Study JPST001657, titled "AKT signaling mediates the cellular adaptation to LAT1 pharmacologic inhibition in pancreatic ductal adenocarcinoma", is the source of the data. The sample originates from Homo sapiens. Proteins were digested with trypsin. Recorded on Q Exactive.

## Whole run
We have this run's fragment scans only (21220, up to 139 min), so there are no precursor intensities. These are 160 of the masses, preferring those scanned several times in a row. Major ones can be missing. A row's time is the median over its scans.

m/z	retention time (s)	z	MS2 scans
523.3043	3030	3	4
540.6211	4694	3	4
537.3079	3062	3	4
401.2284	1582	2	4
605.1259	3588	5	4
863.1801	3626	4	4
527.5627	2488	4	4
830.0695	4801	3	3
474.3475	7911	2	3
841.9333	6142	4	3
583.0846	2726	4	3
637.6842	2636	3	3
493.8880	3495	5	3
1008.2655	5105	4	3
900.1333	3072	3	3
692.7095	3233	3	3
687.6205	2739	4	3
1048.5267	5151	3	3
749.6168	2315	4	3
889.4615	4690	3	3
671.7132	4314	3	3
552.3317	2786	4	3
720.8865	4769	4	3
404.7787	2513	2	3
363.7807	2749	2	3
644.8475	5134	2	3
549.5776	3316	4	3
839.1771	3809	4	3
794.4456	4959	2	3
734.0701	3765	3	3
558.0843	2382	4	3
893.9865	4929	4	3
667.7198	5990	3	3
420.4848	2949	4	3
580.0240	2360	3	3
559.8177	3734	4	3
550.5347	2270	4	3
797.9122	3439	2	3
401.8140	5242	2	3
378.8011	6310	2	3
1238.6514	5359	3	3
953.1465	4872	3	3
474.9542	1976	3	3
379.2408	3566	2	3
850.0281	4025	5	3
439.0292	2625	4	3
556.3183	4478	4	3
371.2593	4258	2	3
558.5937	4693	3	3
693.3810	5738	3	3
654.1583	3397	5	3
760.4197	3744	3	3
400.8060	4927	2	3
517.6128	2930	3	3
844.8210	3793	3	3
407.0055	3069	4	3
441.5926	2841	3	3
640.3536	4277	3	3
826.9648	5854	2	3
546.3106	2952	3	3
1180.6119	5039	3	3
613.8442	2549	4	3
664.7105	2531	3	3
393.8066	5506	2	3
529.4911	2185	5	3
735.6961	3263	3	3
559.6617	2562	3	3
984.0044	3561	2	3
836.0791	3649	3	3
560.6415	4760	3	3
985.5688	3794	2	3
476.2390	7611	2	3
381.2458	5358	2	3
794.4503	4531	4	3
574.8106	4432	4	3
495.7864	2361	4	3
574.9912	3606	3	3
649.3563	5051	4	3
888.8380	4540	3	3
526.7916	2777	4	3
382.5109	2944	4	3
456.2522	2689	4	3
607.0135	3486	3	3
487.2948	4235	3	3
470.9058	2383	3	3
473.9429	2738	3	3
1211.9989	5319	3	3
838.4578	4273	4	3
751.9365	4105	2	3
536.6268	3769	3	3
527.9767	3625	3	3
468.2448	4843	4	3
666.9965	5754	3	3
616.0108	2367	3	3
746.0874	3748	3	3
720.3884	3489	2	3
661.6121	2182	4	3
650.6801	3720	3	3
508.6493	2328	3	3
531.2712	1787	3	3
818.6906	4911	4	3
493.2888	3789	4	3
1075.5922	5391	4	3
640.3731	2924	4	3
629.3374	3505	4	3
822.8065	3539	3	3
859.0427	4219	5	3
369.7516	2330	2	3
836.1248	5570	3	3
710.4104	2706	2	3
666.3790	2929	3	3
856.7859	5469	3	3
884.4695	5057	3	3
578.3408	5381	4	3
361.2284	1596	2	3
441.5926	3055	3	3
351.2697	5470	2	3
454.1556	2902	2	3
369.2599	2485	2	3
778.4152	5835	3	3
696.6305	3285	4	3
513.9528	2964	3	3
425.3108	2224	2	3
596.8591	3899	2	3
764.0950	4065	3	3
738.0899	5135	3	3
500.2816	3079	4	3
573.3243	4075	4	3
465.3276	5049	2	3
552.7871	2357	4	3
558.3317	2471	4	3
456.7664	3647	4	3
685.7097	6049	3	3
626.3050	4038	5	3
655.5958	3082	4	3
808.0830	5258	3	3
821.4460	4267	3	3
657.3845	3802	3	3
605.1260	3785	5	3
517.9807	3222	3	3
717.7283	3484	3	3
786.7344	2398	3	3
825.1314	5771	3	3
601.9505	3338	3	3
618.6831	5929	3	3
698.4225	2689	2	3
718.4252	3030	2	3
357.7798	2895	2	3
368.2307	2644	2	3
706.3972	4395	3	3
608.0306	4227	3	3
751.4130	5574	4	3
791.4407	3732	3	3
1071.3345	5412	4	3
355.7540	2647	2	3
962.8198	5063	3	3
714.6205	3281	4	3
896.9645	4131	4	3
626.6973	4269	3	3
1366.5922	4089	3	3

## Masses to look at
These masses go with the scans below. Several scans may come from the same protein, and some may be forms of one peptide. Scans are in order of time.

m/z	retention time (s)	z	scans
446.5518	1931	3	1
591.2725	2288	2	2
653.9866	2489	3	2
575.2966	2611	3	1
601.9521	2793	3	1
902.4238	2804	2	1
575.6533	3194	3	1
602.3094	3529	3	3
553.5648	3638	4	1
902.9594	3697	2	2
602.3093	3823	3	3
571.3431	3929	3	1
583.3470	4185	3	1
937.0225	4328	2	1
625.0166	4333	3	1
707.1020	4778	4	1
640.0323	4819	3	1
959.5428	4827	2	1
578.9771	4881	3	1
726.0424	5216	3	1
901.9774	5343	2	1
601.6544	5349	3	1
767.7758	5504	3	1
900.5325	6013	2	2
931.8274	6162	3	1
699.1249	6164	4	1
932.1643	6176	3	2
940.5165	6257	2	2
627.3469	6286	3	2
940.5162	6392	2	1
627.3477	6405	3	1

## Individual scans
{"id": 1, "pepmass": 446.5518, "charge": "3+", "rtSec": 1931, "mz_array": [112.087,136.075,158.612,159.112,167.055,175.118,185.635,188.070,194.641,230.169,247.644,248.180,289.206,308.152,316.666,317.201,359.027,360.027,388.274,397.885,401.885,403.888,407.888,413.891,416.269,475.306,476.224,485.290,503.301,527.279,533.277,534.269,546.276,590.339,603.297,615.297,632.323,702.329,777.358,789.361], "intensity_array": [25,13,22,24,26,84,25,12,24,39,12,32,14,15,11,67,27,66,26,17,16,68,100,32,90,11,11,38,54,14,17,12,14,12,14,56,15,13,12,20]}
Assignments:
175.118 y1 +R
247.644 y3 2+ +YR
317.201 b1 +[+229.1629]-S
416.269 b2 +V
503.301 b3 +S
485.290 b3-H2O
533.277 b8-H3PO4 2+
289.206 a1
388.274 a2
475.306 a3
413.891 precursor-H3PO4 3+
112.087 immonium R-NH3
136.075 immonium Y
230.169 cleaved tag
Proposed peptide: [+229.1629]-SVSSSS[+79.9663]YRR
Confidence: about even, 60%
Close rivals: [+229.1629]-SVSSS[+79.9663]SYRR (less likely, 30%); [+229.1629]-SVSS[+79.9663]SSYRR (less likely, 5%)
The peaks do not settle the modification site.
Source protein: Vimentin (VIM, P08670)

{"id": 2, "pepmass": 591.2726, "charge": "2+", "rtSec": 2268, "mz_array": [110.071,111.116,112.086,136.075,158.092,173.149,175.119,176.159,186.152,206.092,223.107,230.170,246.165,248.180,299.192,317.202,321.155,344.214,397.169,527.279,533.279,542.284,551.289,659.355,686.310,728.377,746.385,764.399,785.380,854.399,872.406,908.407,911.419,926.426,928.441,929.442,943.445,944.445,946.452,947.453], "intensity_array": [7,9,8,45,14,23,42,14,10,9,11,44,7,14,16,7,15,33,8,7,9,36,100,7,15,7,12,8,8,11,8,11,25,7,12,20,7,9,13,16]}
Assignments:
175.119 y1 +R
686.310 y6
785.380 y7 +V
397.169 b1 +[+229.1629]-S[+79.9663]
158.092 y1-NH3
321.155 y2-NH3
659.355 b5-H3PO4
746.385 b6-H3PO4
542.284 precursor-H3PO4 2+
112.086 immonium R-NH3
136.075 immonium Y
230.170 cleaved tag
Proposed peptide: [+229.1629]-S[+79.9663]VSSSSYR
Confidence: almost certain, 99%
Source protein: Vimentin (VIM, P08670)

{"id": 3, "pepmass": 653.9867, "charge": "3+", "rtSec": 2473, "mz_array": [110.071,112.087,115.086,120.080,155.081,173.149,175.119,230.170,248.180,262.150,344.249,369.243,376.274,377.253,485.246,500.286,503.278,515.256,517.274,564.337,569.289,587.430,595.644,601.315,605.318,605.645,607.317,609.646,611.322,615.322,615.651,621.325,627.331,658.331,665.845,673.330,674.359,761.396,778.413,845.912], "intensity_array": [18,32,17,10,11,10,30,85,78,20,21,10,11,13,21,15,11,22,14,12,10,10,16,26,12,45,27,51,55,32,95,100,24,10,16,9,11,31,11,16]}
Assignments:
175.119 y1 +R
262.150 y2 +S
517.274 b8 2+
674.359 b11 2+ +ASR
515.256 y5-H3PO4
673.330 y14-H3PO4 2+
500.286 b2-NH3
761.396 b5-NH3
665.845 b11-NH3 2+
621.325 precursor-H3PO4 3+
112.087 immonium R-NH3
120.080 immonium F
230.170 cleaved tag
Proposed peptide: [+229.1629]-RMFGGPGTASRPSS[+79.9663]SR
Confidence: about even, 60%
Close rivals: [+229.1629]-RMFGGPGTASRPS[+79.9663]SSR (less likely, 20%); [+229.1629]-RMFGGPGTASRPSSS[+79.9663]R (less likely, 5%)
The peaks do not settle the modification site.
Source protein: Vimentin (VIM, P08670)

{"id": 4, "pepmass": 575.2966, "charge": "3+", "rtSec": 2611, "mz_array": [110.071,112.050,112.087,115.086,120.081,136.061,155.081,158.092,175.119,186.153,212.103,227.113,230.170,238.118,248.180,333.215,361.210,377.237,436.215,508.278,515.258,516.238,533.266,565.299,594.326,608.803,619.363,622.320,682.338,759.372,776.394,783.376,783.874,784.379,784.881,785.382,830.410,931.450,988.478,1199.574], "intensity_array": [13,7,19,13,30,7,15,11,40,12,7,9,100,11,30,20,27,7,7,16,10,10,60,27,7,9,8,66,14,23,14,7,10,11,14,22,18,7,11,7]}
Assignments:
175.119 y1 +R
436.215 y4 +SSS
533.266 y5 +P
608.803 y13 2+
682.338 y14 2+ +F
361.210 b1 +[+229.1629]-M
508.278 b2 +F
565.299 b3 +G
622.320 b4 +G
776.394 b6 +PG
158.092 y1-NH3
515.258 y5-H2O
516.238 y5-NH3
759.372 y7-NH3
830.410 y8-NH3
931.450 y9-NH3
988.478 y10-NH3
1199.574 y13-NH3
333.215 a1
594.326 a4
155.081 internal-GP
212.103 internal-GGP
112.087 immonium R-NH3
120.081 immonium F
230.170 cleaved tag
Proposed peptide: [+229.1629]-MFGGPGTASRPSSSR
Confidence: almost certain, 99%
Source protein: Vimentin (VIM, P08670)

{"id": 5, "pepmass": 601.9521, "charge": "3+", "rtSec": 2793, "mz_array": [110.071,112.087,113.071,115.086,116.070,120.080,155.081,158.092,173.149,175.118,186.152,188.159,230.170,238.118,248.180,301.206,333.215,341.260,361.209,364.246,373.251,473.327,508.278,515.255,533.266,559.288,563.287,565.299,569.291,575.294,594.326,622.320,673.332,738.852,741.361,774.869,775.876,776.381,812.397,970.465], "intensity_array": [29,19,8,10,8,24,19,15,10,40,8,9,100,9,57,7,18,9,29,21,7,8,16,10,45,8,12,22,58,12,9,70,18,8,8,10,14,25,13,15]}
Relative to scan 4, this peptide measures about 79.97 Da heavier. The peaks in common include that scan's b1, b2, b3, b4, y1 and y5.
Assignments:
175.118 y1 +R
533.266 y5
361.209 b1 +[+229.1629]-M
508.278 b2 +F
565.299 b3 +G
622.320 b4 +G
158.092 y1-NH3
515.255 y5-H2O
673.332 y14-H3PO4 2+
333.215 a1
594.326 a4
569.291 precursor-H3PO4 3+
155.081 internal-GP
112.087 immonium R-NH3
120.080 immonium F
230.170 cleaved tag
Proposed peptide: [+229.1629]-MFGGPGTAS[+79.9663]RPSSSR
Confidence: more likely than not, 65%
Close rivals: [+229.1629]-MFGGPGT[+79.9663]ASRPSSSR (less likely, 25%)
The peaks do not settle the modification site.
Source protein: Vimentin (VIM, P08670)

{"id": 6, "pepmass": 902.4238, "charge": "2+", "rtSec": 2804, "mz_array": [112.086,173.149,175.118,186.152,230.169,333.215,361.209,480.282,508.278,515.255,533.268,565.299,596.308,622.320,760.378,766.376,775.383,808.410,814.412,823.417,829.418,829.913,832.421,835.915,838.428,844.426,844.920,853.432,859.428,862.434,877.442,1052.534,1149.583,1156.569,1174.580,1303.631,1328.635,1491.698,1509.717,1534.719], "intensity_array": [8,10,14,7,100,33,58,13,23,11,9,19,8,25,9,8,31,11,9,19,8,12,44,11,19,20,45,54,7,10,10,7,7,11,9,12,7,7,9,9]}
Against scan 4, the neutral mass is about 79.97 Da heavier. Recurring here: that scan's b1, b2, b3, b4 and y1.
Assignments:
175.118 y1 +R
361.209 b1 +[+229.1629]-M
508.278 b2 +F
565.299 b3 +G
622.320 b4 +G
877.442 b7 +PGT
596.308 b10 2+ +ASR
515.255 y5-H3PO4
829.418 y8-H3PO4
859.428 b7-H2O
1174.580 b10-NH3
766.376 b14-H3PO4 2+
333.215 a1
480.282 a2
853.432 precursor-H3PO4 2+
112.086 immonium R-NH3
230.169 cleaved tag
Proposed peptide: [+229.1629]-MFGGPGTASRPSSS[+79.9663]R
Confidence: about even, 50%
Close rivals: [+229.1629]-MFGGPGTASRPSS[+79.9663]SR (less likely, 20%); [+229.1629]-MFGGPGTASRPS[+79.9663]SSR (less likely, 20%); [+229.1629]-MFGGPGTAS[+79.9663]RPSSSR (less likely, 10%)
The peaks do not settle the modification site.
Source protein: Vimentin (VIM, P08670)

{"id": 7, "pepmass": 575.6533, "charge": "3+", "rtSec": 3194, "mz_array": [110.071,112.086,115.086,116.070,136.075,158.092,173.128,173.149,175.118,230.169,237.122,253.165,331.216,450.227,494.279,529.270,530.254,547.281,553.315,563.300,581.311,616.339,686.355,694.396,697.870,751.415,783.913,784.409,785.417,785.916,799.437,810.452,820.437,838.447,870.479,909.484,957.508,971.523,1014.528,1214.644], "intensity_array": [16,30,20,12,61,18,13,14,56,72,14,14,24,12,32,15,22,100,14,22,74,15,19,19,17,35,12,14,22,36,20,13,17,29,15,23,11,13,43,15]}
Assignments:
175.118 y1 +R
450.227 y4 +STS
547.281 y5 +P
616.339 y12 2+
697.870 y13 2+ +Y
331.216 b1 +[+229.1629]-T
494.279 b2 +Y
581.311 b3 +S
694.396 b4 +L
751.415 b5 +G
838.447 b6 +S
909.484 b7 +A
158.092 y1-NH3
529.270 y5-H2O
530.254 y5-NH3
686.355 y6-NH3
799.437 y7-NH3
870.479 y8-NH3
957.508 y9-NH3
1014.528 y10-NH3
1214.644 y12-NH3
563.300 b3-H2O
820.437 b6-H2O
553.315 a3
810.452 a6
112.086 immonium R-NH3
136.075 immonium Y
230.169 cleaved tag
Proposed peptide: [+229.1629]-TYSLGSALRPSTSR
Confidence: almost certain, 99%
Source protein: Vimentin (VIM, P08670)

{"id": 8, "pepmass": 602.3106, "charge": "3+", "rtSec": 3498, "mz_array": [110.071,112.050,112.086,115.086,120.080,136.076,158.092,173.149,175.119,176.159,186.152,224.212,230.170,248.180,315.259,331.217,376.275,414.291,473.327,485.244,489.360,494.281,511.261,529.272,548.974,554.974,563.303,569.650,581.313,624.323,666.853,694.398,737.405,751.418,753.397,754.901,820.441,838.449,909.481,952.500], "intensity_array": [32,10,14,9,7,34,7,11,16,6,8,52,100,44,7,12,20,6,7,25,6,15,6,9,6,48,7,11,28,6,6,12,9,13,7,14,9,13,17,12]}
Assignments:
175.119 y1 +R
331.217 b1 +[+229.1629]-T
494.281 b2 +Y
581.313 b3 +S
694.398 b4 +L
751.418 b5 +G
838.449 b6 +S
909.481 b7 +A
158.092 y1-NH3
529.272 y5-H3PO4
563.303 b3-H2O
820.441 b6-H2O
569.650 precursor-H3PO4 3+
112.086 immonium R-NH3
136.076 immonium Y
230.170 cleaved tag
Proposed peptide: [+229.1629]-TYSLGSALRPSTS[+79.9663]R
Confidence: about even, 40%
Close rivals: [+229.1629]-TYSLGSALRPS[+79.9663]TSR (about even, 40%); [+229.1629]-TYSLGSALRPST[+79.9663]SR (less likely, 20%)
The peaks do not settle the modification site.
Source protein: Vimentin (VIM, P08670)

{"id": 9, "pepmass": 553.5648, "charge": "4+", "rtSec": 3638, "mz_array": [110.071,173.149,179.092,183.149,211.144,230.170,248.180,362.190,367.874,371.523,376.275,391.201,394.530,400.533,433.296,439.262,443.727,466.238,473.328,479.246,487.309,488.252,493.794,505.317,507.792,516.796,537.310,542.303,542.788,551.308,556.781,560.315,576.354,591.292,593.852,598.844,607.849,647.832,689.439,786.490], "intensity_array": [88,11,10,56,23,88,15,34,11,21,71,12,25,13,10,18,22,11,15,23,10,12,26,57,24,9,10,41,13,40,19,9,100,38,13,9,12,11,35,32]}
Assignments:
376.275 y1 +K[+229.1629]
505.317 y2 +E
576.354 y3 +A
689.439 y4 +L
786.490 y5 +P
488.252 b6 2+
556.781 b7 2+ +H
371.523 b7 3+
400.533 b8 3+ +S
487.309 y2-H2O
443.727 b5-H2O 2+
439.262 b6-H3PO4 2+
479.246 b6-H2O 2+
507.792 b7-H3PO4 2+
551.308 b8-H3PO4 2+
591.292 b8-H2O 2+
607.849 b9-H3PO4 2+
647.832 b9-H2O 2+
183.149 internal-LP-CO
211.144 internal-LP
110.071 immonium H
230.170 cleaved tag
Proposed peptide: [+229.1629]-HRSLT[+79.9663]AHSLLPLAEK[+229.1629]
Confidence: about even, 60%
Close rivals: [+229.1629]-HRS[+79.9663]LTAHSLLPLAEK[+229.1629] (about even, 40%)
The peaks do not settle the modification site.
Source protein: Ras GTPase-activating-like protein IQGAP3 (IQGAP3, Q86VI3)

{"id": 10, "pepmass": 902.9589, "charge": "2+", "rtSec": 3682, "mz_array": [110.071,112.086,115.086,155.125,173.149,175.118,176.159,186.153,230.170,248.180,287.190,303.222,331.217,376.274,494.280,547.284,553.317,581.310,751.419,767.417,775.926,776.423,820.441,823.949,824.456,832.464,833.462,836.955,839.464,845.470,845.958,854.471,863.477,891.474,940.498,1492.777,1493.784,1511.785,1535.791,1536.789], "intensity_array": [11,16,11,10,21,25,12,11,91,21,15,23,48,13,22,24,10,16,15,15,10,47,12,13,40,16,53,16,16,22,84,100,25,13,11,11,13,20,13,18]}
Against scan 7, the neutral mass is about 79.97 Da heavier. Shared peaks include scan 7's b1, b2, b3, b5, y1 and y5.
Assignments:
175.118 y1 +R
547.284 y5
331.217 b1 +[+229.1629]-T
494.280 b2 +Y
581.310 b3 +S
751.419 b5 +LG
820.441 b6-H3PO4
891.474 b7-H3PO4
303.222 a1
553.317 a3
112.086 immonium R-NH3
230.170 cleaved tag
Proposed peptide: [+229.1629]-TYSLGS[+79.9663]ALRPSTSR
Confidence: more likely than not, 65%
Close rivals: [+229.1629]-TYSLGSALRPSTS[+79.9663]R (less likely, 10%); [+229.1629]-TYSLGSALRPS[+79.9663]TSR (less likely, 10%); [+229.1629]-TYSLGSALRPST[+79.9663]SR (less likely, 10%)
The peaks do not settle the modification site.
Source protein: Vimentin (VIM, P08670)

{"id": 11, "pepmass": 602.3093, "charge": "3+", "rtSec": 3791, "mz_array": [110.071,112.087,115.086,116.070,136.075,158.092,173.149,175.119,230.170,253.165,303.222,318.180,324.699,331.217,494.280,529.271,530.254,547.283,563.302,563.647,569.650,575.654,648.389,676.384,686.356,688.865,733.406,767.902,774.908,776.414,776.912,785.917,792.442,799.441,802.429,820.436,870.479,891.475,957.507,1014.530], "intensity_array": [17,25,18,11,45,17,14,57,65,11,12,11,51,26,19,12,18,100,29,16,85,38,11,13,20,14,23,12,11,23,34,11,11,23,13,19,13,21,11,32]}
Relative to scan 7, the neutral mass is about 79.97 Da heavier. Recurring here: that scan's b1, b2, y1 and y5.
Assignments:
175.119 y1 +R
547.283 y5
331.217 b1 +[+229.1629]-T
494.280 b2 +Y
158.092 y1-NH3
529.271 y5-H2O
530.254 y5-NH3
686.356 y6-NH3
799.441 y7-NH3
870.479 y8-NH3
957.507 y9-NH3
1014.530 y10-NH3
688.865 y13-H3PO4 2+
563.302 b3-H3PO4
676.384 b4-H3PO4
733.406 b5-H3PO4
820.436 b6-H3PO4
891.475 b7-H3PO4
303.222 a1
569.650 precursor-H3PO4 3+
112.087 immonium R-NH3
136.075 immonium Y
230.170 cleaved tag
Proposed peptide: [+229.1629]-TYS[+79.9663]LGSALRPSTSR
Confidence: almost certain, 99%
Source protein: Vimentin (VIM, P08670)

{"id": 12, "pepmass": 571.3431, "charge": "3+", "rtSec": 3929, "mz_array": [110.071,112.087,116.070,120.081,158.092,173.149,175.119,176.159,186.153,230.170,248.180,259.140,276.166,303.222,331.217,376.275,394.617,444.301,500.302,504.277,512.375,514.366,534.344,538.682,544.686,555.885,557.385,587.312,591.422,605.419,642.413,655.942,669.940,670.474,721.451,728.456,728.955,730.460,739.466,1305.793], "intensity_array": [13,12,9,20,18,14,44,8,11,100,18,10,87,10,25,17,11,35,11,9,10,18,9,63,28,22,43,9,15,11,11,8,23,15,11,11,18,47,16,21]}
Assignments:
175.119 y1 +R
276.166 y2 +T
504.277 y4 +VE
331.217 b1 +[+229.1629]-T
444.301 b2 +L
557.385 b3 +L
670.474 b4 +I
514.366 b5 2+ +K[+229.1629]
158.092 y1-NH3
259.140 y2-NH3
587.312 y5-H3PO4
642.413 y9-H3PO4 2+
555.885 b6-H3PO4 2+
605.419 b7-H3PO4 2+
669.940 b8-H3PO4 2+
303.222 a1
538.682 precursor-H3PO4 3+
112.087 immonium R-NH3
230.170 cleaved tag
Proposed peptide: [+229.1629]-TLLIK[+229.1629]T[+79.9663]VETR
Confidence: almost certain, 99%
Source protein: Vimentin (VIM, P08670)

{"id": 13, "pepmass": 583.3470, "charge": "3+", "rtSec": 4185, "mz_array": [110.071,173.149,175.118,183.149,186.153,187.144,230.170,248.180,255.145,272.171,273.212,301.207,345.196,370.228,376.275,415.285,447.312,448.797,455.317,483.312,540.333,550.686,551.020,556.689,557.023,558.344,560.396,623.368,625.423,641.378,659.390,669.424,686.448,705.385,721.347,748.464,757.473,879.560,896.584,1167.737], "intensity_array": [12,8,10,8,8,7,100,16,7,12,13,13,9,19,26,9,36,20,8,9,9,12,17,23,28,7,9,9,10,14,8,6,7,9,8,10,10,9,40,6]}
Assignments:
175.118 y1 +R
272.171 y2 +P
686.448 y4 +GK[+229.1629]
896.584 y6 +PL
448.797 y6 2+
1167.737 y9 +GTL
301.207 b1 +[+229.1629]-A
255.145 y2-NH3
669.424 y4-NH3
879.560 y6-NH3
370.228 b2-H3PO4
483.312 b3-H3PO4
540.333 b4-H3PO4
641.378 b5-H3PO4
721.347 b5-H2O
273.212 a1
550.686 precursor-H3PO4 3+
625.423 internal-PLGK[+229.1629]
230.170 cleaved tag
551.020 precursor-H3PO4 3+ M+1
Proposed peptide: [+229.1629]-AS[+79.9663]LGTLPLGK[+229.1629]PR
Confidence: almost certain, 99%
Source protein: Triple functional domain protein (TRIO, O75962)

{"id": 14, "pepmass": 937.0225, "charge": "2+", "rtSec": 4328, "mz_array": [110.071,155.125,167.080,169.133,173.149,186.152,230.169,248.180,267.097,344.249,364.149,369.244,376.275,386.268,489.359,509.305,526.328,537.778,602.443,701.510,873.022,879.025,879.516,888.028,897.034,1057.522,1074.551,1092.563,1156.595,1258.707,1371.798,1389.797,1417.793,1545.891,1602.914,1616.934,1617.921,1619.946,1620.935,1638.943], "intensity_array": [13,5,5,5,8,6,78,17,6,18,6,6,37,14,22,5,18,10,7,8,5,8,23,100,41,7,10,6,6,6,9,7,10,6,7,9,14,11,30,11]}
Assignments:
376.275 y1 +K[+229.1629]
489.359 y2 +L
602.443 y3 +I
701.510 y4 +V
386.268 b1 +[+229.1629]-R
1389.797 y11-H3PO4
526.328 b3-H3PO4
1074.551 b8-H3PO4
537.778 b8-H3PO4 2+
888.028 precursor-H3PO4 2+
364.149 internal-SFE
230.169 cleaved tag
Proposed peptide: [+229.1629]-RAS[+79.9663]GQSFEVILK[+229.1629]
Confidence: about even, 55%
Close rivals: [+229.1629]-RASGQS[+79.9663]FEVILK[+229.1629] (about even, 40%)
The peaks do not settle the modification site.
Source protein: Stathmin-3 (STMN3, Q9NZ72)

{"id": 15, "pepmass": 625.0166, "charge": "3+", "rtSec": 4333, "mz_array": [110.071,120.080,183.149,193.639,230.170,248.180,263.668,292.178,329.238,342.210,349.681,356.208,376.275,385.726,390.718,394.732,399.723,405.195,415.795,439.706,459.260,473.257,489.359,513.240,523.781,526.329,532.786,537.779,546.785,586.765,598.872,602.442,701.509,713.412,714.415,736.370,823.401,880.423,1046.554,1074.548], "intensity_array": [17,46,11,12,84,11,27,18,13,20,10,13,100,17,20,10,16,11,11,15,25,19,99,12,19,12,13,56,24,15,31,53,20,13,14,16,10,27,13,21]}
Assignments:
376.275 y1 +K[+229.1629]
489.359 y2 +L
602.442 y3 +I
701.509 y4 +V
193.639 b1 2+ +[+229.1629]-R
405.195 b5 2+
586.765 b8 2+ +SFE
526.329 b3-H3PO4
263.668 b3-H3PO4 2+
292.178 b4-H3PO4 2+
356.208 b5-H3PO4 2+
399.723 b6-H3PO4 2+
439.706 b6-H2O 2+
473.257 b7-H3PO4 2+
513.240 b7-H2O 2+
1074.548 b8-H3PO4
537.779 b8-H3PO4 2+
120.080 immonium F
230.170 cleaved tag
Proposed peptide: [+229.1629]-RAS[+79.9663]GQSFEVILK[+229.1629]
Confidence: almost certain, 99%
Source protein: Stathmin-3 (STMN3, Q9NZ72)

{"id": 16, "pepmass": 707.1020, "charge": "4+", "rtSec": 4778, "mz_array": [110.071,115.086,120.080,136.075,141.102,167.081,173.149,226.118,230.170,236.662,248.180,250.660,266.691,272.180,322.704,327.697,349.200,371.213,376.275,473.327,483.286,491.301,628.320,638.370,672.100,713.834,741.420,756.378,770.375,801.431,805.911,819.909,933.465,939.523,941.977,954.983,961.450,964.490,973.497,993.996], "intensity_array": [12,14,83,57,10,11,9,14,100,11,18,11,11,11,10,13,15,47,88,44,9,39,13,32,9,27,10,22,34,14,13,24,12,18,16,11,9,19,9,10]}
Assignments:
376.275 y1 +K[+229.1629]
491.301 y2 +D
638.370 y3 +F
801.431 y4 +Y
993.996 y14 2+
250.660 b2 2+ +[+229.1629]-RN
483.286 b2-NH3
327.697 b4-H3PO4 2+
741.420 b5-H3PO4
371.213 b5-H3PO4 2+
226.118 internal-PQ
120.080 immonium F
136.075 immonium Y
230.170 cleaved tag
Proposed peptide: [+229.1629]-RNAT[+79.9663]SPQVQRPSFMDYFDK[+229.1629]
Confidence: about even, 55%
Close rivals: [+229.1629]-RNATS[+79.9663]PQVQRPSFMDYFDK[+229.1629] (less likely, 35%)
The peaks do not settle the modification site.
Source protein: Serine/threonine-protein kinase 3 (STK3, Q13188)

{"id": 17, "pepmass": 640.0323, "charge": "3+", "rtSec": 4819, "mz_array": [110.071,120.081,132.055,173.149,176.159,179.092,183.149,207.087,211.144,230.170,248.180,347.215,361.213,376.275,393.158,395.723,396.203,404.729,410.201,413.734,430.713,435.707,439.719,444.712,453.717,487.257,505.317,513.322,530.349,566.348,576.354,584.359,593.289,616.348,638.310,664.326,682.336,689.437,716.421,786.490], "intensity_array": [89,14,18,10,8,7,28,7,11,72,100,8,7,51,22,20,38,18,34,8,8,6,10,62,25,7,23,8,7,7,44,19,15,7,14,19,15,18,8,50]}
Assignments:
376.275 y1 +K[+229.1629]
505.317 y2 +E
576.354 y3 +A
689.437 y4 +L
786.490 y5 +P
682.336 b4
410.201 b5 2+ +H
453.717 b6 2+ +S
513.322 b3-H3PO4
593.289 b3-H2O
584.359 b4-H3PO4
664.326 b4-H2O
361.213 b5-H3PO4 2+
404.729 b6-H3PO4 2+
444.712 b6-H2O 2+
183.149 internal-LP-CO
211.144 internal-LP
110.071 immonium H
230.170 cleaved tag
Proposed peptide: [+229.1629]-S[+79.9663]LTAHSLLPLAEK[+229.1629]
Confidence: highly likely, 95%
Source protein: Ras GTPase-activating-like protein IQGAP3 (IQGAP3, Q86VI3)

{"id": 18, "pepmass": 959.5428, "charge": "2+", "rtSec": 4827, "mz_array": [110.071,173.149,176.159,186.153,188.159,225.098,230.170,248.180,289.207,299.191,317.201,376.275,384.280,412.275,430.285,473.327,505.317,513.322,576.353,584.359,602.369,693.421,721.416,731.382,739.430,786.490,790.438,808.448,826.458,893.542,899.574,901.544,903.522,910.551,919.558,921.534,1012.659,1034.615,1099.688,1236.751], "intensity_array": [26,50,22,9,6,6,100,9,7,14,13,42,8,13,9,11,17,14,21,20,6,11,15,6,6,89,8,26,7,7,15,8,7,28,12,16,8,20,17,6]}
Same neutral mass as scan 17, in a different charge state and at about the same time. A modification may sit on another residue here, which would move the fragments between the two sites. Shared peaks include scan 17's y1, y2, y3 and y5.
Assignments:
376.275 y1 +K[+229.1629]
505.317 y2 +E
576.353 y3 +A
786.490 y5 +PL
899.574 y6 +L
1012.659 y7 +L
1099.688 y8 +S
1236.751 y9 +H
317.201 b1 +[+229.1629]-S
430.285 b2 +L
412.275 b2-H2O
513.322 b3-H3PO4
584.359 b4-H3PO4
721.416 b5-H3PO4
808.448 b6-H3PO4
921.534 b7-H3PO4
1034.615 b8-H3PO4
289.207 a1
910.551 precursor-H3PO4 2+
225.098 internal-HS
110.071 immonium H
230.170 cleaved tag
Proposed peptide: [+229.1629]-SLT[+79.9663]AHSLLPLAEK[+229.1629]
Confidence: highly likely, 90%
Source protein: Ras GTPase-activating-like protein IQGAP3 (IQGAP3, Q86VI3)

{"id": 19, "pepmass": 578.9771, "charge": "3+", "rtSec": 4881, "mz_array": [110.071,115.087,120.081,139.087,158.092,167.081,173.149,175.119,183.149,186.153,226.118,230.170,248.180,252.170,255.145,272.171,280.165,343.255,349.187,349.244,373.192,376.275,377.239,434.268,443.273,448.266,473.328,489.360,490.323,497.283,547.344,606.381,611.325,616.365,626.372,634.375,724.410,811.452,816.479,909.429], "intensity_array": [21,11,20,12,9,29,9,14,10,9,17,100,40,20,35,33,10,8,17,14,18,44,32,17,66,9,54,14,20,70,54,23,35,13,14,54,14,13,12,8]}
Assignments:
175.119 y1 +R
272.171 y2 +P
497.283 y4 +PQ
611.325 y5 +N
724.410 y6 +L
377.239 b1 +[+229.1629]-F
490.323 b2 +I
547.344 b3 +G
634.375 b4 +S
158.092 y1-NH3
255.145 y2-NH3
616.365 b4-H2O
816.479 b6-H3PO4
349.244 a1
606.381 a4
226.118 internal-PQ
120.081 immonium F
230.170 cleaved tag
Proposed peptide: [+229.1629]-FIGSIS[+79.9663]PLNPQPR
Confidence: almost certain, 99%
Source protein: Microtubule organization protein AKNA (AKNA, Q7Z591)

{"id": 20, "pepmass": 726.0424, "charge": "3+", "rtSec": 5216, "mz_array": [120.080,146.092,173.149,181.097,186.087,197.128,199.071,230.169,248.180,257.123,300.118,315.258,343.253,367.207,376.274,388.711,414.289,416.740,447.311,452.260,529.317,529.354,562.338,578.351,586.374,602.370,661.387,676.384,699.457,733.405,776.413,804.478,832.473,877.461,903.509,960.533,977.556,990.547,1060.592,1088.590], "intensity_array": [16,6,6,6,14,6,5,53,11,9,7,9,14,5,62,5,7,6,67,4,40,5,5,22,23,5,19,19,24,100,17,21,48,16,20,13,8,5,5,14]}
Assignments:
376.274 y1 +K[+229.1629]
447.311 y2 +A
578.351 y3 +M
343.253 b1 +[+229.1629]-L
414.289 b2 +A
529.317 b3 +D
676.384 b4 +F
733.405 b5 +G
832.473 b6 +V
903.509 b7 +A
960.533 b8 +G
1088.590 b9 +Q
661.387 y4-H3PO4
776.413 y5-H3PO4
388.711 y5-H3PO4 2+
877.461 y6-H3PO4
990.547 y7-H3PO4
315.258 a1
804.478 a6
1060.592 a9
186.087 internal-GQ
257.123 internal-AGQ
120.080 immonium F
230.169 cleaved tag
Proposed peptide: [+229.1629]-LADFGVAGQLTDT[+79.9663]MAK[+229.1629]
Confidence: almost certain, 98%
Source protein: Serine/threonine-protein kinase 3 (STK3, Q13188) (or a close relative)

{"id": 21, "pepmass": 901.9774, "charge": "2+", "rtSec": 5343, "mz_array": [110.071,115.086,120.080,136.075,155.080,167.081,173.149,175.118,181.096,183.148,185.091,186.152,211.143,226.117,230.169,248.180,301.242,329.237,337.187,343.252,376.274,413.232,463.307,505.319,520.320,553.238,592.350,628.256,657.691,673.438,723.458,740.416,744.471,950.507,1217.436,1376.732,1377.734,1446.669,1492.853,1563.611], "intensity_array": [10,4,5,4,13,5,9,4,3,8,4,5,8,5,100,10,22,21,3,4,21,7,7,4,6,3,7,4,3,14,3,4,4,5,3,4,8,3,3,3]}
Assignments:
376.274 y1 +K[+229.1629]
505.319 y2 +E
592.350 y3 +S
329.237 b1 +[+229.1629]-V
950.507 b6
1376.732 y10-H3PO4
301.242 a1
120.080 immonium F
230.169 cleaved tag
Proposed peptide: [+229.1629]-VPLFS[+79.9663]PNFSEK[+229.1629]
Confidence: almost certain, 99%
Source protein: Zinc phosphodiesterase ELAC protein 2 (ELAC2, Q9BQ52)

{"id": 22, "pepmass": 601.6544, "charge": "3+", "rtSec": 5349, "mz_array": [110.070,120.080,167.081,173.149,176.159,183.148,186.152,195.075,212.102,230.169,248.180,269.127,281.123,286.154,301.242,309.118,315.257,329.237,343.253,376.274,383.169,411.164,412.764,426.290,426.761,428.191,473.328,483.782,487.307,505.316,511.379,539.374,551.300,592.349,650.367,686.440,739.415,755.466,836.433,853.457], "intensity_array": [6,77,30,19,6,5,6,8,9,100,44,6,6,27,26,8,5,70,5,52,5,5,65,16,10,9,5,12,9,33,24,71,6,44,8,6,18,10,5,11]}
The same neutral mass as scan 21, in a different charge state and at about the same time. Shared peaks include scan 21's b1, y1, y2 and y3.
Assignments:
376.274 y1 +K[+229.1629]
505.316 y2 +E
592.349 y3 +S
739.415 y4 +F
329.237 b1 +[+229.1629]-V
426.290 b2 +P
539.374 b3 +L
686.440 b4 +F
487.307 y2-H2O
836.433 y5-NH3
755.466 b5-H3PO4
301.242 a1
511.379 a3
212.102 internal-PN
120.080 immonium F
230.169 cleaved tag
Proposed peptide: [+229.1629]-VPLFS[+79.9663]PNFSEK[+229.1629]
Confidence: almost certain, 99%
Source protein: Zinc phosphodiesterase ELAC protein 2 (ELAC2, Q9BQ52)

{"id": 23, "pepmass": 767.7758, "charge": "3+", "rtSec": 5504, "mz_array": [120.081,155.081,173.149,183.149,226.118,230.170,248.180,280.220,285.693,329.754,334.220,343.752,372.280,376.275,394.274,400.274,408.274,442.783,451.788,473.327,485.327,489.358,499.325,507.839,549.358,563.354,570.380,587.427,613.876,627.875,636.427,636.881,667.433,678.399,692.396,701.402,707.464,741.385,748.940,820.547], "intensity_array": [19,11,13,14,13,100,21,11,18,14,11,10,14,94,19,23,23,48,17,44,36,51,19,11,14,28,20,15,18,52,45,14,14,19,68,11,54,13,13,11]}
Assignments:
376.275 y1 +K[+229.1629]
489.358 y2 +L
636.427 y3 +F
707.464 y4 +A
820.547 y5 +I
587.427 b1 +[+229.1629]-K[+229.1629]
343.752 b2 2+ +V
408.274 b3 2+ +E
741.385 b8 2+
442.783 b4-H3PO4 2+
499.325 b5-H3PO4 2+
563.354 b6-H3PO4 2+
627.875 b7-H3PO4 2+
692.396 b8-H3PO4 2+
748.940 b9-H3PO4 2+
120.081 immonium F
230.170 cleaved tag
Proposed peptide: [+229.1629]-K[+229.1629]VES[+79.9663]LQEEIAFLK[+229.1629]
Confidence: almost certain, 99%
Source protein: Vimentin (VIM, P08670)

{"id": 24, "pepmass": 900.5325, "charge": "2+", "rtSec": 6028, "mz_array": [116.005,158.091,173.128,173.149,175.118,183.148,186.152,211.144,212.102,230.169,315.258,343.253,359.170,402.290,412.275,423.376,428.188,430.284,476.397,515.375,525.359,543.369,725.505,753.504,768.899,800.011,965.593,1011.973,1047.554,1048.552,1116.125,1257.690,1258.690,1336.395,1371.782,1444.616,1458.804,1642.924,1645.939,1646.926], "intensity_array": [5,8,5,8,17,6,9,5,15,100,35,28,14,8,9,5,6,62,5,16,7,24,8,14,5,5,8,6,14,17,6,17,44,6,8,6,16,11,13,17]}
Assignments:
175.118 y1 +R
1047.554 y9
1257.690 y11 +PL
343.253 b1 +[+229.1629]-I
430.284 b2 +S
543.369 b3 +L
753.504 b5 +PL
158.091 y1-NH3
412.275 b2-H2O
525.359 b3-H2O
315.258 a1
402.290 a2
515.375 a3
725.505 a5
183.148 internal-LP-CO
211.144 internal-LP
212.102 internal-PN
359.170 internal-PNF
230.169 cleaved tag
1048.552 y9 M+1
Proposed peptide: [+229.1629]-ISLPLPNFSSLNLR
Confidence: highly likely, 90%
Source protein: Vimentin (VIM, P08670)

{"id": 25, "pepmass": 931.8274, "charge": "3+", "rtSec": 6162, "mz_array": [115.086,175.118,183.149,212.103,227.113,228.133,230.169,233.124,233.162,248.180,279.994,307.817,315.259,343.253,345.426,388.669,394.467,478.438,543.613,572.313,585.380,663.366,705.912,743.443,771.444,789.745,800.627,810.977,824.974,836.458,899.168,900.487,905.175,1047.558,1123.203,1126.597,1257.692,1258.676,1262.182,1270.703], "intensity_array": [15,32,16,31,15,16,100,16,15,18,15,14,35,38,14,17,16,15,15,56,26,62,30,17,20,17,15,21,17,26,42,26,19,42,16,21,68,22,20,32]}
Compared with scan 24, this peptide measures about 993.41 Da heavier. Recurring here: scan 24's b1, y1, y9 and y11.
Assignments:
175.118 y1 +R
836.458 y7
1047.558 y9 +PN
1257.692 y11 +PL
343.253 b1 +[+229.1629]-L
585.380 b3 +LE
771.444 b5 +GE
900.487 b6 +E
572.313 b8 2+ +SR
1126.597 b8-NH3
663.366 b10-H3PO4 2+
824.974 b13-H3PO4 2+
315.259 a1
743.443 a5
899.168 precursor-H3PO4 3+
212.103 internal-PN
228.133 internal-LN
230.169 cleaved tag
Proposed peptide: [+229.1629]-LLEGEESRIS[+79.9663]LPLPNFSSLNLR
Confidence: highly likely, 90%
Source protein: Vimentin (VIM, P08670)

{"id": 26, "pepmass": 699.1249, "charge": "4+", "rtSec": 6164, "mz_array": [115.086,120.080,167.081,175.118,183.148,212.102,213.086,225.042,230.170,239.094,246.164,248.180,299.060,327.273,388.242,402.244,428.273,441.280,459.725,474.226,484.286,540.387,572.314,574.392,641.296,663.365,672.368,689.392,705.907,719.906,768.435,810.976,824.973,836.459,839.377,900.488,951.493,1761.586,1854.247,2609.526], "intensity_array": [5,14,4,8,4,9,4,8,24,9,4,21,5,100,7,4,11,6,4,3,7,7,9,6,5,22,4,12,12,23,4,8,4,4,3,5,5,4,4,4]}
Same neutral mass as scan 25, at another charge and at about the same time. Recurring here: that scan's b6, b8 2+, y1 and y7.
Assignments:
175.118 y1 +R
402.244 y3 +NL
689.392 y6 +SSL
836.459 y7 +F
900.488 b6
572.314 b8 2+ +SR
672.368 y6-NH3
663.365 b10-H3PO4 2+
719.906 b11-H3PO4 2+
768.435 b12-H3PO4 2+
824.973 b13-H3PO4 2+
120.080 immonium F
230.170 cleaved tag
Proposed peptide: [+229.1629]-LLEGEESRIS[+79.9663]LPLPNFSSLNLR
Confidence: highly likely, 85%
Source protein: Vimentin (VIM, P08670)

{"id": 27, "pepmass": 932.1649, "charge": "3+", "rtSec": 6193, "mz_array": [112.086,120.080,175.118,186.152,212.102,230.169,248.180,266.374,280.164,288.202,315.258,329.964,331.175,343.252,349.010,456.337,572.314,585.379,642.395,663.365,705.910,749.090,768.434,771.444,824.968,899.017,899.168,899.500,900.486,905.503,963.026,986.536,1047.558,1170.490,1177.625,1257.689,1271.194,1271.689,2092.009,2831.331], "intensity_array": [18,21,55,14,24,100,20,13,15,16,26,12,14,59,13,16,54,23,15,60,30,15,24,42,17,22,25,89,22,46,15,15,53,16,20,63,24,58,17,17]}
Assignments:
175.118 y1 +R
288.202 y2 +L
1047.558 y9
1257.689 y11 +PL
343.252 b1 +[+229.1629]-L
456.337 b2 +L
585.379 b3 +E
642.395 b4 +G
771.444 b5 +E
900.486 b6 +E
572.314 b8 2+ +SR
963.026 y17-H3PO4 2+
663.365 b10-H3PO4 2+
768.434 b12-H3PO4 2+
824.968 b13-H3PO4 2+
315.258 a1
899.168 precursor-H3PO4 3+
212.102 internal-PN
112.086 immonium R-NH3
120.080 immonium F
230.169 cleaved tag
899.500 precursor-H3PO4 3+ M+1
Proposed peptide: [+229.1629]-LLEGEESRIS[+79.9663]LPLPNFSSLNLR with an M+1 precursor
Confidence: highly likely, 95%
Source protein: Vimentin (VIM, P08670)

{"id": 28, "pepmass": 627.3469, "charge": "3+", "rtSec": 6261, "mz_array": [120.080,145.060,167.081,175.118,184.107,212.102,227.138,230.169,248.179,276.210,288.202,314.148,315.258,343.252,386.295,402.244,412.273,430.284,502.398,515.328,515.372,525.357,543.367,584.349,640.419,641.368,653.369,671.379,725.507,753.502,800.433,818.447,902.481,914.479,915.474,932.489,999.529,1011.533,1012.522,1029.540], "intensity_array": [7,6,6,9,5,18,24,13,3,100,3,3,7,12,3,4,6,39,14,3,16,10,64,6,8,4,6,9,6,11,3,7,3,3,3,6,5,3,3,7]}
Against scan 24, the neutral mass is about 79.97 Da heavier. Recurring here: that scan's b1, b2, b3, b5 and y1.
Assignments:
175.118 y1 +R
288.202 y2 +L
402.244 y3 +N
515.328 y4 +L
343.252 b1 +[+229.1629]-I
430.284 b2 +S
543.367 b3 +L
640.419 b4 +P
753.502 b5 +L
584.349 y5-H3PO4
671.379 y6-H3PO4
818.447 y7-H3PO4
932.489 y8-H3PO4
1029.540 y9-H3PO4
412.273 b2-H2O
525.357 b3-H2O
315.258 a1
515.372 a3
725.507 a5
184.107 internal-PN-CO
212.102 internal-PN
120.080 immonium F
230.169 cleaved tag
Proposed peptide: [+229.1629]-ISLPLPNFSS[+79.9663]LNLR
Confidence: highly likely, 85%
Close rivals: [+229.1629]-ISLPLPNFS[+79.9663]SLNLR (less likely, 15%)
The peaks do not settle the modification site.
Source protein: Vimentin (VIM, P08670)

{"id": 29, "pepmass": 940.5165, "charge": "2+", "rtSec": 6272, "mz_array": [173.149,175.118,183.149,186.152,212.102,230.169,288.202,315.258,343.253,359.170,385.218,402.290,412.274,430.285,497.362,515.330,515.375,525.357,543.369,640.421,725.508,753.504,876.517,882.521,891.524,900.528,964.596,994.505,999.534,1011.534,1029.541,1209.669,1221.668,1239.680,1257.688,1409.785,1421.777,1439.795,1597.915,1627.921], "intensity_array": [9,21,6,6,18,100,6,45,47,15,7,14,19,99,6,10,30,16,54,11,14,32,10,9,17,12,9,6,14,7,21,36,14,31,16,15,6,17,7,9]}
Same neutral mass as scan 28, at another charge and at about the same time. Recurring here: scan 28's b1, b2, b3, b4, b5, y1, y2 and y4.
Assignments:
175.118 y1 +R
288.202 y2 +L
515.330 y4 +LN
343.253 b1 +[+229.1629]-I
430.285 b2 +S
543.369 b3 +L
640.421 b4 +P
753.504 b5 +L
964.596 b7 +PN
385.218 y3-NH3
1029.541 y9-H3PO4
1239.680 y11-H3PO4
1439.795 y13-H3PO4
412.274 b2-H2O
525.357 b3-H2O
315.258 a1
402.290 a2
515.375 a3
725.508 a5
891.524 precursor-H3PO4 2+
212.102 internal-PN
359.170 internal-PNF
230.169 cleaved tag
Proposed peptide: [+229.1629]-ISLPLPNFSS[+79.9663]LNLR
Confidence: about even, 55%
Close rivals: [+229.1629]-ISLPLPNFS[+79.9663]SLNLR (about even, 45%)
The peaks do not settle the modification site.
Source protein: Vimentin (VIM, P08670)

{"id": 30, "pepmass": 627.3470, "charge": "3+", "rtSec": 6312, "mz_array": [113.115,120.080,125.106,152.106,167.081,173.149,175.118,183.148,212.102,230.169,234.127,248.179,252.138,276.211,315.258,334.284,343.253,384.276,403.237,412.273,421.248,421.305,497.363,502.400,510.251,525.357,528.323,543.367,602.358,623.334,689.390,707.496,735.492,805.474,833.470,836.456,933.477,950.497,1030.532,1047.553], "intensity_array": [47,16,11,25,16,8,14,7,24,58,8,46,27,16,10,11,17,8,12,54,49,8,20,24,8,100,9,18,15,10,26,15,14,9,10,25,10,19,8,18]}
Compared with scan 24, the neutral mass is about 79.97 Da heavier. Shared peaks include scan 24's b1, y1 and y9. Moved by the same mass: that scan's b2 to 510.251, b3 to 623.334, b5 to 833.470.
Assignments:
175.118 y1 +R
602.358 y5
689.390 y6 +S
836.456 y7 +F
950.497 y8 +N
1047.553 y9 +P
343.253 b1 +[+229.1629]-I
510.251 b2 +S[+79.9663]
623.334 b3 +L
833.470 b5 +PL
933.477 y8-NH3
1030.532 y9-NH3
412.273 b2-H3PO4
525.357 b3-H3PO4
735.492 b5-H3PO4
315.258 a1
805.474 a5
212.102 internal-PN
120.080 immonium F
230.169 cleaved tag
Proposed peptide: [+229.1629]-IS[+79.9663]LPLPNFSSLNLR
Confidence: almost certain, 99%
Source protein: Vimentin (VIM, P08670)

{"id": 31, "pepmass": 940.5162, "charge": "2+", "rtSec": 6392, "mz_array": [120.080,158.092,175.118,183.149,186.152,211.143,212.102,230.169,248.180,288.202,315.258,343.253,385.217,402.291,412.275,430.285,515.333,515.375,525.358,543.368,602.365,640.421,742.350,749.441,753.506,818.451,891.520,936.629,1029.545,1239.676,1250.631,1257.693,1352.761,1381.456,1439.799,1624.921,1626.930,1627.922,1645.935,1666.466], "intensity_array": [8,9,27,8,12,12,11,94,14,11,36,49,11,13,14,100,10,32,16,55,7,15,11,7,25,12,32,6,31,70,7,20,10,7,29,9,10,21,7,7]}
The same neutral mass as scan 28, at another charge, but 2 min later. A modification may sit on another residue here, which would move the fragments between the two sites. Shared peaks include scan 28's b1, b2, b3, b4, b5, y1, y2 and y4.
Assignments:
175.118 y1 +R
288.202 y2 +L
515.333 y4 +LN
602.365 y5 +S
343.253 b1 +[+229.1629]-I
430.285 b2 +S
543.368 b3 +L
640.421 b4 +P
753.506 b5 +L
158.092 y1-NH3
385.217 y3-NH3
818.451 y7-H3PO4
1029.545 y9-H3PO4
1239.676 y11-H3PO4
1352.761 y12-H3PO4
1439.799 y13-H3PO4
412.275 b2-H2O
525.358 b3-H2O
315.258 a1
402.291 a2
515.375 a3
891.520 precursor-H3PO4 2+
183.149 internal-LP-CO
211.143 internal-LP
212.102 internal-PN
120.080 immonium F
230.169 cleaved tag
Proposed peptide: [+229.1629]-ISLPLPNFS[+79.9663]SLNLR
Confidence: more likely than not, 80%
Close rivals: [+229.1629]-ISLPLPNFSS[+79.9663]LNLR (less likely, 15%)
The peaks do not settle the modification site.
Source protein: Vimentin (VIM, P08670)

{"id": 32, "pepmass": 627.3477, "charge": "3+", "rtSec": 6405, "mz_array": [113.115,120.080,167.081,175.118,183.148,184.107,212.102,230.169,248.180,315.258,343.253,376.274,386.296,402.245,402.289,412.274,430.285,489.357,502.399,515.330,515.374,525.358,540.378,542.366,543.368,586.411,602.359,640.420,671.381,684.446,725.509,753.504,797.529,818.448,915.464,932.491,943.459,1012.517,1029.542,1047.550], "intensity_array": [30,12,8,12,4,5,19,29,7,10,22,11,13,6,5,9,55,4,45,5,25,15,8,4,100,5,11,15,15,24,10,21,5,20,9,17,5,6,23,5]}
The same precursor as scan 30, but 2 min later. A modification may sit on another residue here, which would move the fragments between the two sites. Recurring here: that scan's b1, y1 and y5.
Assignments:
175.118 y1 +R
402.245 y3 +NL
515.330 y4 +L
602.359 y5 +S
343.253 b1 +[+229.1629]-I
430.285 b2 +S
543.368 b3 +L
640.420 b4 +P
753.504 b5 +L
671.381 y6-H3PO4
818.448 y7-H3PO4
932.491 y8-H3PO4
1029.542 y9-H3PO4
412.274 b2-H2O
525.358 b3-H2O
315.258 a1
402.289 a2
515.374 a3
725.509 a5
184.107 internal-PN-CO
212.102 internal-PN
120.080 immonium F
230.169 cleaved tag
Proposed peptide: [+229.1629]-ISLPLPNFS[+79.9663]SLNLR
Confidence: highly likely, 95%
Close rivals: [+229.1629]-ISLPLPNFSS[+79.9663]LNLR (less likely, 5%)
The peaks do not settle the modification site.
Source protein: Vimentin (VIM, P08670)

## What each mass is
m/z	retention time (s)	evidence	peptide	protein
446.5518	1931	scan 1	[+229.1629]-SVSSSS[+79.9663]YRR (site uncertain)	VIM
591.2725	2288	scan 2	[+229.1629]-S[+79.9663]VSSSSYR	VIM
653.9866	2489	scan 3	[+229.1629]-RMFGGPGTASRPSS[+79.9663]SR (site uncertain)	VIM
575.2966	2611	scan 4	[+229.1629]-MFGGPGTASRPSSSR	VIM
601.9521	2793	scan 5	[+229.1629]-MFGGPGTAS[+79.9663]RPSSSR (site uncertain)	VIM
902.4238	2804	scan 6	[+229.1629]-MFGGPGTASRPSSS[+79.9663]R (site uncertain)	VIM
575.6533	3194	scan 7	[+229.1629]-TYSLGSALRPSTSR	VIM
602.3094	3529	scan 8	[+229.1629]-TYSLGSALRPSTS[+79.9663]R (site uncertain)	VIM
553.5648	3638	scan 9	[+229.1629]-HRSLT[+79.9663]AHSLLPLAEK[+229.1629] (site uncertain)	IQGAP3
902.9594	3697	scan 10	[+229.1629]-TYSLGS[+79.9663]ALRPSTSR (site uncertain)	VIM
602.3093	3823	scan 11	[+229.1629]-TYS[+79.9663]LGSALRPSTSR	VIM
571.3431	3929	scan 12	[+229.1629]-TLLIK[+229.1629]T[+79.9663]VETR	VIM
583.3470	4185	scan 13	[+229.1629]-AS[+79.9663]LGTLPLGK[+229.1629]PR	TRIO
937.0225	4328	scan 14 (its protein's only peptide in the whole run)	[+229.1629]-RAS[+79.9663]GQSFEVILK[+229.1629] (site uncertain)	STMN3 (rests on one peptide)
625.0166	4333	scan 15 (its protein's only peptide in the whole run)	[+229.1629]-RAS[+79.9663]GQSFEVILK[+229.1629]	STMN3 (rests on one peptide)
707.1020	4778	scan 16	[+229.1629]-RNAT[+79.9663]SPQVQRPSFMDYFDK[+229.1629] (site uncertain)	STK3
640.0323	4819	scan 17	[+229.1629]-S[+79.9663]LTAHSLLPLAEK[+229.1629]	IQGAP3
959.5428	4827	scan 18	[+229.1629]-SLT[+79.9663]AHSLLPLAEK[+229.1629]	IQGAP3
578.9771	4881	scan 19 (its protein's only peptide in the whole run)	[+229.1629]-FIGSIS[+79.9663]PLNPQPR	AKNA (rests on one peptide)
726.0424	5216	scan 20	[+229.1629]-LADFGVAGQLTDT[+79.9663]MAK[+229.1629]	STK3 (or a close relative)
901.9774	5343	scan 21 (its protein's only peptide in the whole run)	[+229.1629]-VPLFS[+79.9663]PNFSEK[+229.1629]	ELAC2 (rests on one peptide)
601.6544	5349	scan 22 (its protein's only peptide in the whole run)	[+229.1629]-VPLFS[+79.9663]PNFSEK[+229.1629]	ELAC2 (rests on one peptide)
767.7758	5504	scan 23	[+229.1629]-K[+229.1629]VES[+79.9663]LQEEIAFLK[+229.1629]	VIM
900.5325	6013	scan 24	[+229.1629]-ISLPLPNFSSLNLR	VIM
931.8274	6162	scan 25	[+229.1629]-LLEGEESRIS[+79.9663]LPLPNFSSLNLR	VIM
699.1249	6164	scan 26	[+229.1629]-LLEGEESRIS[+79.9663]LPLPNFSSLNLR	VIM
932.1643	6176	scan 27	[+229.1629]-LLEGEESRIS[+79.9663]LPLPNFSSLNLR with an M+1 precursor	VIM
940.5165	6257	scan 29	[+229.1629]-ISLPLPNFSS[+79.9663]LNLR (site uncertain)	VIM
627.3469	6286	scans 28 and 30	[+229.1629]-IS[+79.9663]LPLPNFSSLNLR	VIM
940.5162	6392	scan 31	[+229.1629]-ISLPLPNFS[+79.9663]SLNLR (site uncertain)	VIM
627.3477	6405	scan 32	[+229.1629]-ISLPLPNFS[+79.9663]SLNLR (site uncertain)	VIM

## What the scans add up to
- Scans 1, 2, 3, 4, 5, 6, 7, 8, 10, 11, 12, 23, 24, 25, 26, 27, 28, 29, 30, 31 and 32: 9 peptides of Vimentin (VIM, P08670). These scans cover residues 5-28, 37-50, 223-235, 403-424 and 441-450 of its 466 residues.
- Scans 9, 17 and 18: 2 peptides of Ras GTPase-activating-like protein IQGAP3 (IQGAP3, Q86VI3). These scans cover residues 1422-1436 of its 1631 residues.
- Scans 16 and 20: 2 peptides of Serine/threonine-protein kinase 3 (STK3, Q13188). These scans cover residues 162-177 and 381-399 of its 491 residues. 1 of the peptides could also come from a close relative.